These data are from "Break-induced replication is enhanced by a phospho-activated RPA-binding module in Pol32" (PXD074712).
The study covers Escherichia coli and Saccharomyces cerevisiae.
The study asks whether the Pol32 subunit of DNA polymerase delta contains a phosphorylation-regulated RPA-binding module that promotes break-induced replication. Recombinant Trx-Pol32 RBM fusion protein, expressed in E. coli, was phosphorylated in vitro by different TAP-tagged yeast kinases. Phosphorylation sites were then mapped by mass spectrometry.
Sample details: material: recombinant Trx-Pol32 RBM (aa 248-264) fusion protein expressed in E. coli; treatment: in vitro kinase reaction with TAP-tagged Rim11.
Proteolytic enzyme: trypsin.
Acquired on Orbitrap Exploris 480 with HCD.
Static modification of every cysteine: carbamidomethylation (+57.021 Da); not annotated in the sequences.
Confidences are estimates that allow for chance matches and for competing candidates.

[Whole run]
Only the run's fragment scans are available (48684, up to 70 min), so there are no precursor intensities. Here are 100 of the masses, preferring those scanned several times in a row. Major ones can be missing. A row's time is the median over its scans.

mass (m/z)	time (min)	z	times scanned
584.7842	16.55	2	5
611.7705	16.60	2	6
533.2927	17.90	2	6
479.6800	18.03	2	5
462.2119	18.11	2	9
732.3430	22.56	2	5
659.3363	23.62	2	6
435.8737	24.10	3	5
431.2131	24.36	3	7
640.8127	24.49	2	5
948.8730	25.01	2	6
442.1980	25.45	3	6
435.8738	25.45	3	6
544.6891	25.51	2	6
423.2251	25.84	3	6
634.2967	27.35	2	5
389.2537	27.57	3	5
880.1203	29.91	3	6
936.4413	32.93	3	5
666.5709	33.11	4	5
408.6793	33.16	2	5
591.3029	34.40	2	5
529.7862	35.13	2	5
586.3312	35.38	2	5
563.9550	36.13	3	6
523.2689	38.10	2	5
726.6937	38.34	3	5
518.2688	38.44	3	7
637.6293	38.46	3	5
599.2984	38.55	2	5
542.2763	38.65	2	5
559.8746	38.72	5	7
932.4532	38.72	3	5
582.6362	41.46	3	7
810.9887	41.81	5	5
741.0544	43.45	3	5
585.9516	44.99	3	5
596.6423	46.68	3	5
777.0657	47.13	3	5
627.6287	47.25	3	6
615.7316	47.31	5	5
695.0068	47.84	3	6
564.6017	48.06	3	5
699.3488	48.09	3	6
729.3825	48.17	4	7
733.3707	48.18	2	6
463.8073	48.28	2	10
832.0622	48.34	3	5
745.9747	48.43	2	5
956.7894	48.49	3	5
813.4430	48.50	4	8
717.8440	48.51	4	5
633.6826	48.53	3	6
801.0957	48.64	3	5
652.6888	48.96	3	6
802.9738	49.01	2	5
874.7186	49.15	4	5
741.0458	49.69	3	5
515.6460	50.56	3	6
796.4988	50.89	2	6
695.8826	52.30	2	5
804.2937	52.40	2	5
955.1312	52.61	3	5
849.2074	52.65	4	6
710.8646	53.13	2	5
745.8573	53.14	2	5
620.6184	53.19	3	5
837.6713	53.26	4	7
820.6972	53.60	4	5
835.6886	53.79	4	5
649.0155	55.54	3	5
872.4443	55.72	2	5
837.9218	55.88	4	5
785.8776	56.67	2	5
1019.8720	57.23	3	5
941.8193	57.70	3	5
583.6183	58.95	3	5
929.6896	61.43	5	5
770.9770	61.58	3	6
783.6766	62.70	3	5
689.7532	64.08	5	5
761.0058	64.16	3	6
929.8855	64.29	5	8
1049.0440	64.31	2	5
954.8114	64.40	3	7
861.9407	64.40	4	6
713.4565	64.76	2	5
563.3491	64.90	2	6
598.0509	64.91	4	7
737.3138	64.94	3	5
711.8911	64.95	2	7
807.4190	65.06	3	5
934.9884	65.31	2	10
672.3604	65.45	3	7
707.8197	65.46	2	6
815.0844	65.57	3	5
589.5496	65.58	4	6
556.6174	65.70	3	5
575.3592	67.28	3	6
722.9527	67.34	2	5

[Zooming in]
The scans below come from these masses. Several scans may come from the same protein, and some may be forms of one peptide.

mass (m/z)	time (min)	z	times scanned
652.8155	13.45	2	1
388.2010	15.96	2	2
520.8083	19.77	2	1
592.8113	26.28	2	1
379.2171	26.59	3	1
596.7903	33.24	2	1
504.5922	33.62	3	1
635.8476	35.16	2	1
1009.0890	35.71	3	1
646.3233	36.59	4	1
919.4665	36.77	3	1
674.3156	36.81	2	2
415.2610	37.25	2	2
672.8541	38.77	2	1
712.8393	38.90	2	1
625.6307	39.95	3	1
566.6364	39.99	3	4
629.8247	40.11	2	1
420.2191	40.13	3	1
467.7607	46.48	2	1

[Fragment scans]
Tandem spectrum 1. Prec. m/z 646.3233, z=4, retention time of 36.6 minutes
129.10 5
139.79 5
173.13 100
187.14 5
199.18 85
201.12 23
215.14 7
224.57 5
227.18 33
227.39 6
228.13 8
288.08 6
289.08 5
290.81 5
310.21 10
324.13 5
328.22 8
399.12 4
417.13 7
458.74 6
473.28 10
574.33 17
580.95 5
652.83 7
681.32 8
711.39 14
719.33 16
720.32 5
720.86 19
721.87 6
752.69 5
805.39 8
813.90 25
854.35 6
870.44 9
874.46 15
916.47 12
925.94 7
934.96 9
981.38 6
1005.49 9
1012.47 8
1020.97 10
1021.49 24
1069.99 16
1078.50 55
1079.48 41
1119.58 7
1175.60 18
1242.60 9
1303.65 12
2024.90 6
What each peak is: 473.28 -> y4; 574.33 -> y5; 711.39 -> y6; 874.46 -> y7; 1005.49 -> y8; 1175.60 -> y10; 1303.65 -> y11; 720.86 -> y12++; 813.90 -> y14++; 870.44 -> y15++; 934.96 -> y16++; 1020.97 -> y18++; 1078.50 -> y19++; 719.33 -> y19+++; 227.18 -> b2; 328.22 -> b3; 805.39 -> y14-NH3++; 925.94 -> y16-H2O++; 1012.47 -> y18-NH3++; 1069.99 -> y19-NH3++; 310.21 -> b3-H2O; 199.18 -> a2; 173.13 -> int TV-CO; 187.14 -> int IT-CO; 201.12 -> int TV; 215.14 -> int IT; 288.08 -> int DGD; 324.13 -> int GEH; 417.13 -> int DGDE
Potential peptides:
  IITVDGDEIGEHQGLMYHTLGQR (99%)
From: tRNA-specific 2-thiouridylase MnmA (mnmA, Q8X735)

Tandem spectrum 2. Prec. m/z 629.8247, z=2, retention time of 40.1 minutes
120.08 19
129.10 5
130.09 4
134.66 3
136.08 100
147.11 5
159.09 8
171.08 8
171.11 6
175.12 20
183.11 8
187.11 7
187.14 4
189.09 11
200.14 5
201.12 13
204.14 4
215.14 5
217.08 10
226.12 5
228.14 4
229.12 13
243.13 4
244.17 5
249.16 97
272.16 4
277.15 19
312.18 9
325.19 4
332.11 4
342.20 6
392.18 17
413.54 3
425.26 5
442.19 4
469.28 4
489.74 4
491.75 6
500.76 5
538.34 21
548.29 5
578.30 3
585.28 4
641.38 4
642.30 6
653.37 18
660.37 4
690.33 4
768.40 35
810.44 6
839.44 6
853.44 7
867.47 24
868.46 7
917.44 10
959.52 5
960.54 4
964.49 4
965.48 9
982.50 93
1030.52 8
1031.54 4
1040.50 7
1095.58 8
What each peak is: 175.12 -> y1; 312.18 -> y2; 425.26 -> y3; 538.34 -> y4; 653.37 -> y5; 768.40 -> y6; 867.47 -> y7; 982.50 -> y8; 491.75 -> y8++; 1095.58 -> y9; 548.29 -> y9++; 277.15 -> b2; 392.18 -> b3; 964.49 -> y8-H2O; 249.16 -> a2; 201.12 -> int ID-CO; 229.12 -> int ID; 342.20 -> int DLL; 136.08 -> imm(Y)
Potential peptides:
  YIDVDDLLHR (99%)
From: PEP-dependent dihydroxyacetone kinase, phosphoryl donor subunit DhaM (dhaM, P37349)

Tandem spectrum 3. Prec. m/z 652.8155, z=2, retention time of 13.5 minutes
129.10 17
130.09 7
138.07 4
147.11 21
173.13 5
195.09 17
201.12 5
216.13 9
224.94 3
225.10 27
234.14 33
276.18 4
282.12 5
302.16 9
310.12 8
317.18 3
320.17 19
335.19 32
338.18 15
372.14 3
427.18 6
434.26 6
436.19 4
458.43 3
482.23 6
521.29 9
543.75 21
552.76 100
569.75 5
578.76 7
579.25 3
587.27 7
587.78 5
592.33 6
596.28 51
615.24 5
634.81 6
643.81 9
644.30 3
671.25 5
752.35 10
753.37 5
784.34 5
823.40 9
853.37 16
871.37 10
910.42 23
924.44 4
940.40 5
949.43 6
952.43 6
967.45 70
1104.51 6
What each peak is: 147.11 -> y1; 234.14 -> y2; 335.19 -> y3; 434.26 -> y4; 521.29 -> y5; 592.33 -> y6; 752.35 -> y7; 823.40 -> y8; 910.42 -> y9; 967.45 -> y10; 1104.51 -> y11; 552.76 -> y11++; 596.28 -> y12++; 201.12 -> b2; 338.18 -> b3; 482.23 -> b5; 784.34 -> b8; 871.37 -> b9; 436.19 -> b9++; 129.10 -> y1-H2O; 130.09 -> y1-NH3; 216.13 -> y2-H2O; 317.18 -> y3-H2O; 949.43 -> y10-H2O; 543.75 -> y11-H2O++; 587.27 -> y12-H2O++; 320.17 -> b3-H2O; 853.37 -> b9-H2O; 427.18 -> b9-H2O++; 952.43 -> b10-H2O; 173.13 -> a2; 643.81 -> parent-H2O++; 644.30 -> parent-NH3++; 195.09 -> int HG; 225.10 -> int SH; 282.12 -> int SHG
Potential peptides:
  ISHGSACASVTSK (99%)
From: Transposon Ty1-DR6 Gag polyprotein (TY1A-DR6, P0CX70, Saccharomyces cerevisiae) (or a close relative)

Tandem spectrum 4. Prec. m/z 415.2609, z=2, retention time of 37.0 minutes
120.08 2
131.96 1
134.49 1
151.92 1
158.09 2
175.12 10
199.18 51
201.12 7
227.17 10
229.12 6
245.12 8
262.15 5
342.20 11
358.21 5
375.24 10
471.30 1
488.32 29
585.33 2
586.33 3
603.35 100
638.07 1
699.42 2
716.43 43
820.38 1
What each peak is: 175.12 -> y1; 375.24 -> y3; 488.32 -> y4; 603.35 -> y5; 716.43 -> y6; 227.17 -> b2; 342.20 -> b3; 158.09 -> y1-NH3; 358.21 -> y3-NH3; 585.33 -> y5-H2O; 199.18 -> a2; 201.12 -> int IS; 229.12 -> int LD
Potential peptides:
  LLDISLR (50%)
  IIDISLR (50%)
From: Mitotic check point protein BUB2 (BUB2, P26448, Saccharomyces cerevisiae) (or a close relative)

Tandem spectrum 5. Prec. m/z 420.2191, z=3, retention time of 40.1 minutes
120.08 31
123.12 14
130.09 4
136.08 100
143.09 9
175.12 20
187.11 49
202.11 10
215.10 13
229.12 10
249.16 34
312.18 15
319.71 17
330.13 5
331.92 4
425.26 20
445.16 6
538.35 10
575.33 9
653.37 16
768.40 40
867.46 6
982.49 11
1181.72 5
Same neutral mass as scan 2, in a different charge state and at about the same time. The peaks in common include that scan's y1, y2, y3, y4, y5, y6, y7 and y8.
What each peak is: 175.12 -> y1; 312.18 -> y2; 425.26 -> y3; 538.35 -> y4; 653.37 -> y5; 768.40 -> y6; 867.46 -> y7; 982.49 -> y8; 249.16 -> a2; 187.11 -> int DV-CO; 215.10 -> int DV; 229.12 -> int ID; 330.13 -> int DVD; 445.16 -> int DVDD; 136.08 -> imm(Y)
Potential peptides:
  YIDVDDLLHR (99%)
From: PEP-dependent dihydroxyacetone kinase, phosphoryl donor subunit DhaM (dhaM, P37349)

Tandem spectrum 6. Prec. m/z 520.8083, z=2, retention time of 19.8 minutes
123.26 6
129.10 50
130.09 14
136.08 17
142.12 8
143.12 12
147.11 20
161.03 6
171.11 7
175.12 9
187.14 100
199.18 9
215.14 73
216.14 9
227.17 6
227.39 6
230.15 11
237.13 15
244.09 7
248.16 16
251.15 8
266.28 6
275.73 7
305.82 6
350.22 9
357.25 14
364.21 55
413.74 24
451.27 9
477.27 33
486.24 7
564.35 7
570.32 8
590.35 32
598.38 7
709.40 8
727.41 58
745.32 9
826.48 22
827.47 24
What each peak is: 147.11 -> y1; 248.16 -> y2; 477.27 -> y4; 590.35 -> y5; 727.41 -> y6; 364.21 -> y6++; 826.48 -> y7; 413.74 -> y7++; 215.14 -> b2; 451.27 -> b4; 564.35 -> b5; 129.10 -> y1-H2O; 130.09 -> y1-NH3; 230.15 -> y2-H2O; 709.40 -> y6-H2O; 187.14 -> a2; 237.13 -> int VH; 251.15 -> int HL; 350.22 -> int LVH
Potential peptides:
  TLVHLTQTK (99%)
From: PEP-dependent dihydroxyacetone kinase, phosphoryl donor subunit DhaM (dhaM, P37349)

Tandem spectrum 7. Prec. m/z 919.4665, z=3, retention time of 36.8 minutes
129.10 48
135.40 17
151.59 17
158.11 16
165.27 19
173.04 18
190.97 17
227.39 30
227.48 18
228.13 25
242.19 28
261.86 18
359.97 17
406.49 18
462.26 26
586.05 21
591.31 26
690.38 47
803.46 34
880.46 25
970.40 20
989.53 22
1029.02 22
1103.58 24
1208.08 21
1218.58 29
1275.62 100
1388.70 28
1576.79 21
What each peak is: 462.26 -> y4; 591.31 -> y5; 690.38 -> y6; 803.46 -> y7; 989.53 -> y9; 1103.58 -> y10; 1218.58 -> y11; 1275.62 -> y12; 1388.70 -> y13; 1576.79 -> y15; 242.19 -> b2; 880.46 -> b8
Potential peptides:
  KLPEDTPVTAQTSIGDNGEIVESTVR (90%)
From: Glucans biosynthesis protein G (mdoG, P67556)

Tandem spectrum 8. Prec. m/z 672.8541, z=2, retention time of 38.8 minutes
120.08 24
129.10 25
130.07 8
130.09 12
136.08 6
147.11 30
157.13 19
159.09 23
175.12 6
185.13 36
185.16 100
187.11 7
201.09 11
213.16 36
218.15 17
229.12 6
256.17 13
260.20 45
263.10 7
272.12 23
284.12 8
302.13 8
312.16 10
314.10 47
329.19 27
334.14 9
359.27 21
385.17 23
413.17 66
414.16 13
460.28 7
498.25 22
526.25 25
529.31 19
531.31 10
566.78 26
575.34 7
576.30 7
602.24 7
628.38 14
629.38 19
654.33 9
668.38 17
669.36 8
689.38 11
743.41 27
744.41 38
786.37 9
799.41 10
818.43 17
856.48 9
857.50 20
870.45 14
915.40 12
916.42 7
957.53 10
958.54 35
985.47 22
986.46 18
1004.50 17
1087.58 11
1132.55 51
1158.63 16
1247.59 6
What each peak is: 147.11 -> y1; 218.15 -> y2; 460.28 -> y4; 531.31 -> y5; 668.38 -> y6; 799.41 -> y7; 870.45 -> y8; 985.47 -> y9; 1132.55 -> y10; 566.78 -> y10++; 213.16 -> b2; 129.10 -> y1-H2O; 130.09 -> y1-NH3; 185.16 -> a2; 334.14 -> int FDA; 120.08 -> imm(F)
Potential peptides:
  VIFDAMHALEAK (99%)
From: PEP-dependent dihydroxyacetone kinase, phosphoryl donor subunit DhaM (dhaM, P37349)
Probably co-isolated: LAAETIDVSLPGR/2 at m/z 671.37, with 175.12 -> y1; 185.13 -> b2; 256.17 -> b3; 329.19 -> y3; 529.31 -> y5; 743.41 -> y7; 957.53 -> y9

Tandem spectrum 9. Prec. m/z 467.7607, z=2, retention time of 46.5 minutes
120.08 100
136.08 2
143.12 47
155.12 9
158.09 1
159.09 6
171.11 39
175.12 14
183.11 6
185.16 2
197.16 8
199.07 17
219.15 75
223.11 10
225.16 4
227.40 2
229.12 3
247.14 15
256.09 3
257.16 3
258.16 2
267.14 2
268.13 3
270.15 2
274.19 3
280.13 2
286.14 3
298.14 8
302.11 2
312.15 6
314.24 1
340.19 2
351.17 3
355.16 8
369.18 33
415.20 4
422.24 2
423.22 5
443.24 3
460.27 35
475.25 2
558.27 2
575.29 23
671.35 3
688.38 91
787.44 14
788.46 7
What each peak is: 175.12 -> y1; 274.19 -> y2; 460.27 -> y3; 575.29 -> y4; 688.38 -> y5; 787.44 -> y6; 247.14 -> b2; 475.25 -> b4; 158.09 -> y1-NH3; 257.16 -> y2-NH3; 443.24 -> y3-NH3; 558.27 -> y4-NH3; 671.35 -> y5-NH3; 219.15 -> a2; 229.12 -> int LD; 302.11 -> int DW; 415.20 -> int LDW; 120.08 -> imm(F); 159.09 -> imm(W)
Potential peptides:
  FVLDWVR (99%)
From: Chromosomal replication initiator protein DnaA (dnaA, P03004)

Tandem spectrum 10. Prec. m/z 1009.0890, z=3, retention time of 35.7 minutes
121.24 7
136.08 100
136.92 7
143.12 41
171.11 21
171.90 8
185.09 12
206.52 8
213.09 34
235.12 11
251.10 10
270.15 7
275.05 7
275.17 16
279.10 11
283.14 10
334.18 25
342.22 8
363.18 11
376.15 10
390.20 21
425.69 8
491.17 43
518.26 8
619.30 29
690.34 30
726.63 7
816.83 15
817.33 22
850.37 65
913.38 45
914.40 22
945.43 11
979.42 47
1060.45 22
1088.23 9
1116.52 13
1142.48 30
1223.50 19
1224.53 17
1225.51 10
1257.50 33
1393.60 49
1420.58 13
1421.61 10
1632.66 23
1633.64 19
What each peak is: 275.17 -> y3; 390.20 -> y4; 518.26 -> y5; 619.30 -> y6; 690.34 -> y7; 850.37 -> y8; 425.69 -> y8++; 979.42 -> y9; 1142.48 -> y10; 1257.50 -> y11; 1420.58 -> y12; 1632.66 -> y14; 816.83 -> y14++; 171.11 -> b2; 334.18 -> b3; 1393.60 -> b12; 143.12 -> a2; 185.09 -> int DP-CO; 213.09 -> int DP; 235.12 -> int PH; 251.10 -> int YD-CO; 279.10 -> int YD; 363.18 -> int PHQ; 376.15 -> int YDP; 136.08 -> imm(Y); 817.33 -> y14++ iso1
Potential peptides:
  AVYFPHQASNYDPDYDYECATQDGAK (99%)
From: Outer membrane protein assembly factor BamA (bamA, P0A942)

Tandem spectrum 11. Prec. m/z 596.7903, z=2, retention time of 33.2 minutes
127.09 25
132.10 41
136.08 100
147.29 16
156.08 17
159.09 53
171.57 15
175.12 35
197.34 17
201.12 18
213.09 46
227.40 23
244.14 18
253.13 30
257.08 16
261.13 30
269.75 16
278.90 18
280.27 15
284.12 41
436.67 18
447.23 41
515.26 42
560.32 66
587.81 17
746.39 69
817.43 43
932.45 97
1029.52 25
What each peak is: 175.12 -> y1; 447.23 -> y4; 560.32 -> y5; 746.39 -> y6; 817.43 -> y7; 932.45 -> y8; 1029.52 -> y9; 515.26 -> y9++; 261.13 -> b2; 201.12 -> int LS; 213.09 -> int PD; 284.12 -> int PDA; 136.08 -> imm(Y); 159.09 -> imm(W)
Potential peptides:
  YPDAWLSGQR (99%)
From: Uncharacterized protein YbgA (ybgA, P24252)

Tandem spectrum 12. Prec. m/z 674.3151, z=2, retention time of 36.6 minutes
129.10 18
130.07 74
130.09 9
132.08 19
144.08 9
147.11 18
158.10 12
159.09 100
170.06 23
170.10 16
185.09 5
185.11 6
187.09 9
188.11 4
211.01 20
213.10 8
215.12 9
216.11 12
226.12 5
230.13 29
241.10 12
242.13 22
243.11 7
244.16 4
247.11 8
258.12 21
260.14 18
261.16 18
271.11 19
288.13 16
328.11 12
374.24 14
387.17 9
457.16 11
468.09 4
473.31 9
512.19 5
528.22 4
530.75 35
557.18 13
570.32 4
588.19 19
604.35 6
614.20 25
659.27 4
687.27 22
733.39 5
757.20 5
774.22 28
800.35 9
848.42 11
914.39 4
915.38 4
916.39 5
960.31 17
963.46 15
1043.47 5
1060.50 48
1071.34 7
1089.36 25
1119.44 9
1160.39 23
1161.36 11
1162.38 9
What each peak is: 147.11 -> y1; 261.16 -> y2; 374.24 -> y3; 473.31 -> y4; 604.35 -> y5; 733.39 -> y6; 848.42 -> y7; 963.46 -> y8; 1060.50 -> y9; 530.75 -> y9++; 288.13 -> b2; 129.10 -> y1-H2O; 130.09 -> y1-NH3; 1043.47 -> y9-NH3; 260.14 -> a2; 328.11 -> int PDD; 457.16 -> int PDDE; 588.19 -> int PDDEM; 687.27 -> int PDDEMV; 159.09 -> imm(W)
Potential peptides:
  WTPDDEMVLNK (99%)
From: GTPase Era (era, P58070)

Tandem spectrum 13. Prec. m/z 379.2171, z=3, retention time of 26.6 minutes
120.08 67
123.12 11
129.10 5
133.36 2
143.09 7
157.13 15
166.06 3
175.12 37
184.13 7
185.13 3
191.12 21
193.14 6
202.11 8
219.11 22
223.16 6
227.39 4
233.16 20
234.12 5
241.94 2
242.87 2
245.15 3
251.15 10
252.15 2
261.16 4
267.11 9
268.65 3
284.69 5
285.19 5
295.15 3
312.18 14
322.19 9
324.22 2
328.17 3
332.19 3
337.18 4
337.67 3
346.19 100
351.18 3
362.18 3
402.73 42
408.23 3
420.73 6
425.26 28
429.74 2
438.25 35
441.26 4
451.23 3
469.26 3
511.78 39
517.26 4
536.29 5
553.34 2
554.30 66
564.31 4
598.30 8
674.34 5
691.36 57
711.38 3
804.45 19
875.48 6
What each peak is: 175.12 -> y1; 312.18 -> y2; 425.26 -> y3; 554.30 -> y4; 691.36 -> y5; 346.19 -> y5++; 804.45 -> y6; 402.73 -> y6++; 875.48 -> y7; 438.25 -> y7++; 511.78 -> y8++; 261.16 -> b2; 332.19 -> b3; 711.38 -> b6; 295.15 -> y2-NH3; 408.23 -> y3-NH3; 536.29 -> y4-H2O; 268.65 -> y4-H2O++; 674.34 -> y5-NH3; 337.18 -> y5-H2O++; 337.67 -> y5-NH3++; 233.16 -> a2; 157.13 -> int AL-CO; 185.13 -> int AL; 191.12 -> int FA-CO; 219.11 -> int FA; 223.16 -> int LH-CO; 251.15 -> int LH; 267.11 -> int HE; 322.19 -> int ALH; 451.23 -> int ALHE; 469.26 -> int FALH; 517.26 -> int HELH; 120.08 -> imm(F)
Potential peptides:
  IFALHELHR (99%)
From: Uncharacterized protein YbgA (ybgA, P24252)

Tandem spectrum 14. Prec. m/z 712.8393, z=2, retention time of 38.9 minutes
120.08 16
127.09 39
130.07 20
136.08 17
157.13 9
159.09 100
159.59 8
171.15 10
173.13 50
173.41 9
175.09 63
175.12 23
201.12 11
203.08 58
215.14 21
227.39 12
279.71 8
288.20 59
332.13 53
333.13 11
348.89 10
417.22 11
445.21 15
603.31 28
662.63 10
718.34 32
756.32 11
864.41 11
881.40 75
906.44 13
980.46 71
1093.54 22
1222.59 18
What each peak is: 175.12 -> y1; 288.20 -> y2; 603.31 -> y5; 718.34 -> y6; 881.40 -> y7; 980.46 -> y8; 1093.54 -> y9; 1222.59 -> y10; 203.08 -> b2; 332.13 -> b3; 445.21 -> b4; 175.09 -> a2; 417.22 -> a4; 136.08 -> imm(Y)
Potential peptides:
  AMEIVYDEADLR (99%)
From: Carbamoyl phosphate synthase large chain (carB, P63737)

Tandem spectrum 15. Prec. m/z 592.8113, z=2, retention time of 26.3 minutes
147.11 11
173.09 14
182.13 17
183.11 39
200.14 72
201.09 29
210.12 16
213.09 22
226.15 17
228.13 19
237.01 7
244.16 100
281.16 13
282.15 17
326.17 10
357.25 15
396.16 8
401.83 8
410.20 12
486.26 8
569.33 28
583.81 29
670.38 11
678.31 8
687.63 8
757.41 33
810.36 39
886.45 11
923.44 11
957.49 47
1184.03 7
What each peak is: 147.11 -> y1; 244.16 -> y2; 357.25 -> y3; 569.33 -> y5; 670.38 -> y6; 757.41 -> y7; 886.45 -> y8; 957.49 -> y9; 228.13 -> b2; 226.15 -> y2-H2O; 210.12 -> b2-H2O; 281.16 -> b3-H2O; 282.15 -> b3-NH3; 410.20 -> b4-H2O; 810.36 -> b8-H2O; 923.44 -> b9-H2O; 200.14 -> a2; 583.81 -> parent-H2O++; 173.09 -> int AE-CO; 201.09 -> int AE; 213.09 -> int PD; 326.17 -> int PDI
Potential peptides:
  QVAESTPDIPK (99%)
From: UPF0509 protein YciZ (yciZ, Q8X3T5)

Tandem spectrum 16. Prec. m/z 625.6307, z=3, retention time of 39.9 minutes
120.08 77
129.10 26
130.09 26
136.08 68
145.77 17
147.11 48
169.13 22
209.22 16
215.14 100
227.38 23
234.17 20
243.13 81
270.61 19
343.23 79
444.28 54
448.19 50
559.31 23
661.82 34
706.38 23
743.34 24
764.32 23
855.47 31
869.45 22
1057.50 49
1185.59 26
What each peak is: 147.11 -> y1; 343.23 -> y3; 444.28 -> y4; 559.31 -> y5; 706.38 -> y6; 869.45 -> y7; 1057.50 -> y9; 661.82 -> y11++; 743.34 -> y12++; 243.13 -> b2; 129.10 -> y1-H2O; 130.09 -> y1-NH3; 215.14 -> a2; 120.08 -> imm(F); 136.08 -> imm(Y)
Potential peptides:
  LEFYHQGMYFDTPVK (99%)
From: Glucans biosynthesis protein G (mdoG, P67556)

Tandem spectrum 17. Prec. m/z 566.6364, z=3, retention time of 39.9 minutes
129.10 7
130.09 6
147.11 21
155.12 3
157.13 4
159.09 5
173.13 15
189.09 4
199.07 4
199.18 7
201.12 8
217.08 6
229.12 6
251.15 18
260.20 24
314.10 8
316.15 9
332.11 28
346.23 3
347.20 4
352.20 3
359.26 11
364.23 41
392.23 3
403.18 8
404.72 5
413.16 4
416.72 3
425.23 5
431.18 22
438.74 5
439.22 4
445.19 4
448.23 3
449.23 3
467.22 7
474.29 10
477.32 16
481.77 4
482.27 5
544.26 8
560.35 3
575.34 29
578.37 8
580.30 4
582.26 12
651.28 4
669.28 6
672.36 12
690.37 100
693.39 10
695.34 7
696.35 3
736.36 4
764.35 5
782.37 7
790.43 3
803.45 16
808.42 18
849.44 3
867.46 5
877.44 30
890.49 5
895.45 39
What each peak is: 147.11 -> y1; 260.20 -> y2; 359.26 -> y3; 474.29 -> y4; 575.34 -> y5; 690.37 -> y6; 803.45 -> y7; 890.49 -> y8; 736.36 -> y13++; 364.23 -> b3; 477.32 -> b4; 578.37 -> b5; 693.39 -> b6; 347.20 -> b6++; 808.42 -> b7; 404.72 -> b7++; 895.45 -> b8; 448.23 -> b8++; 129.10 -> y1-H2O; 130.09 -> y1-NH3; 672.36 -> y6-H2O; 346.23 -> b3-H2O; 560.35 -> b5-H2O; 877.44 -> b8-H2O; 199.18 -> a2; 867.46 -> a8; 173.13 -> int SL-CO; 189.09 -> int TD-CO; 199.07 -> int TD-H2O; 201.12 -> int SL; 217.08 -> int TD; 229.12 -> int LD; 251.15 -> int IH; 314.10 -> int TDD-H2O; 316.15 -> int DSL; 332.11 -> int TDD; 352.20 -> int HLT; 431.18 -> int DDSL; 445.19 -> int LTDD; 467.22 -> int HLTD
Potential peptides:
  IIHLTDDSLDTDVLK (75%)

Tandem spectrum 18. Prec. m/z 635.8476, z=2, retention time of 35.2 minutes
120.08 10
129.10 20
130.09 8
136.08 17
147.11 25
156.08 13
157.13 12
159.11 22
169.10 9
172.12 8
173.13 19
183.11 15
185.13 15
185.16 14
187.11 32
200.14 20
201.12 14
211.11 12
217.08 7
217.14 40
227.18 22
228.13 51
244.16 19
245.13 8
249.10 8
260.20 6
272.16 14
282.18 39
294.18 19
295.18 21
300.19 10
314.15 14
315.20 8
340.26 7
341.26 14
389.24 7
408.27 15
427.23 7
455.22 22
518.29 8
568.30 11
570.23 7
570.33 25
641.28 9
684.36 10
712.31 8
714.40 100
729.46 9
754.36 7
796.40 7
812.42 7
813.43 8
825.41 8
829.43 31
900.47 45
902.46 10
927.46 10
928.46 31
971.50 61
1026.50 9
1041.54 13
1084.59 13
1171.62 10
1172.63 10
What each peak is: 147.11 -> y1; 260.20 -> y2; 389.24 -> y3; 518.29 -> y4; 714.40 -> y6; 829.43 -> y7; 900.47 -> y8; 971.50 -> y9; 1084.59 -> y10; 1171.62 -> y11; 187.11 -> b2; 300.19 -> b3; 129.10 -> y1-H2O; 130.09 -> y1-NH3; 169.10 -> b2-H2O; 282.18 -> b3-H2O; 159.11 -> a2; 272.16 -> int SLA; 455.22 -> int PVEE; 568.30 -> int PVEEI; 1172.63 -> y11 iso1
Potential peptides:
  VSLAADPVEEIK (99%)
From: 4-hydroxy-3-methylbut-2-en-1-yl diphosphate synthase (flavodoxin) (ispG, P62622)
Probably co-isolated: LNIDQNPGTAPK/2 at m/z 634.34, with 228.13 -> b2; 244.16 -> y2; 315.20 -> y3; 570.33 -> y6; 812.42 -> y8; 927.46 -> y9

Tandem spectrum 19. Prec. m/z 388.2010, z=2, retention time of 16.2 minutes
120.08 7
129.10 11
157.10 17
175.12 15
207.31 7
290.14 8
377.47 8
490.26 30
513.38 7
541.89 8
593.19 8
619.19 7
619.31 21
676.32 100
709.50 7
What each peak is: 175.12 -> y1; 290.14 -> y2; 490.26 -> y4; 619.31 -> y5; 676.32 -> y6; 157.10 -> b2; 129.10 -> a2
Potential peptides:
  VGESLDR (99%)
From: Outer membrane protein assembly factor BamA (bamA, P0A942)

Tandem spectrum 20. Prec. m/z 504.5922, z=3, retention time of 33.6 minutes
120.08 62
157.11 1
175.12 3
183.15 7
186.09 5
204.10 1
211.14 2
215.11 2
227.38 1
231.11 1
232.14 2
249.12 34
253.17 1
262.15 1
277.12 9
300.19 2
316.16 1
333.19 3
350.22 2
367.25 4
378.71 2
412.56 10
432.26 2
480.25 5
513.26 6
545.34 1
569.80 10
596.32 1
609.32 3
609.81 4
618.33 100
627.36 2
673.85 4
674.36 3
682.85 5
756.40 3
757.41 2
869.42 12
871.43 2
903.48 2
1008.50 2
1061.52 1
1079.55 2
What each peak is: 175.12 -> y1; 232.14 -> y2; 333.19 -> y3; 480.25 -> y4; 869.42 -> y7; 513.26 -> y8++; 569.80 -> y9++; 618.33 -> y10++; 412.56 -> y10+++; 682.85 -> y11++; 277.12 -> b2; 903.48 -> b7; 157.11 -> y1-H2O; 215.11 -> y2-NH3; 316.16 -> y3-NH3; 1008.50 -> y8-NH3; 609.32 -> y10-H2O++; 609.81 -> y10-NH3++; 673.85 -> y11-H2O++; 249.12 -> a2; 183.15 -> int PI-CO; 211.14 -> int PI; 367.25 -> int PIR; 627.36 -> int PIRPY; 756.40 -> int PIRPYE; 120.08 -> imm(F)
Potential peptides:
  FEPIRPYEFTGR (99%)
From: Sulfite reductase [NADPH] hemoprotein beta-component (cysI, Q8X7U2)

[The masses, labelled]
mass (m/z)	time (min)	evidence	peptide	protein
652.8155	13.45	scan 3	ISHGSACASVTSK	TY1A-DR6 (or a close relative)
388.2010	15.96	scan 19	VGESLDR	bamA
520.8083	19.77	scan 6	TLVHLTQTK	dhaM
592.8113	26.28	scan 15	QVAESTPDIPK	yciZ
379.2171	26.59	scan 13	IFALHELHR	ybgA
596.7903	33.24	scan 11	YPDAWLSGQR	ybgA
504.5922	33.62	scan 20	FEPIRPYEFTGR	cysI
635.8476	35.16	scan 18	VSLAADPVEEIK	ispG
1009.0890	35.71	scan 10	AVYFPHQASNYDPDYDYECATQDGAK	bamA
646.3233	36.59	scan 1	IITVDGDEIGEHQGLMYHTLGQR	mnmA
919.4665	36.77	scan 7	KLPEDTPVTAQTSIGDNGEIVESTVR	mdoG
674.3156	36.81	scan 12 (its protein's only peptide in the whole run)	WTPDDEMVLNK	era (rests on one peptide)
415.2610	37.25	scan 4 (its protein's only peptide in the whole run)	LLDISLR (I or L uncertain)	BUB2 (or a close relative) (rests on one peptide)
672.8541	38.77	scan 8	VIFDAMHALEAK	dhaM
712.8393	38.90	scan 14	AMEIVYDEADLR	carB
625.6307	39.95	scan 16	LEFYHQGMYFDTPVK	mdoG
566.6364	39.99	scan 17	IIHLTDDSLDTDVLK (uncertain)	-
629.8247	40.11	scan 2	YIDVDDLLHR	dhaM
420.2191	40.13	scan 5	YIDVDDLLHR	dhaM
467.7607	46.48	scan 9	FVLDWVR	dnaA

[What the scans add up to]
- Scans 2, 5, 6 and 8: 3 peptides of PEP-dependent dihydroxyacetone kinase, phosphoryl donor subunit DhaM (dhaM, P37349). These scans cover residues 120-131 and 369-387 of its 472 residues.
- Scans 7 and 16: 2 peptides of Glucans biosynthesis protein G (mdoG, P67556). These scans cover residues 80-94 and 438-463 of its 511 residues.
- Scans 10 and 19: 2 peptides of Outer membrane protein assembly factor BamA (bamA, P0A942). These scans cover residues 121-127 and 672-697 of its 810 residues.
- Scans 11 and 13: 2 peptides of Uncharacterized protein YbgA (ybgA, P24252). These scans cover residues 14-22 and 143-152 of its 169 residues.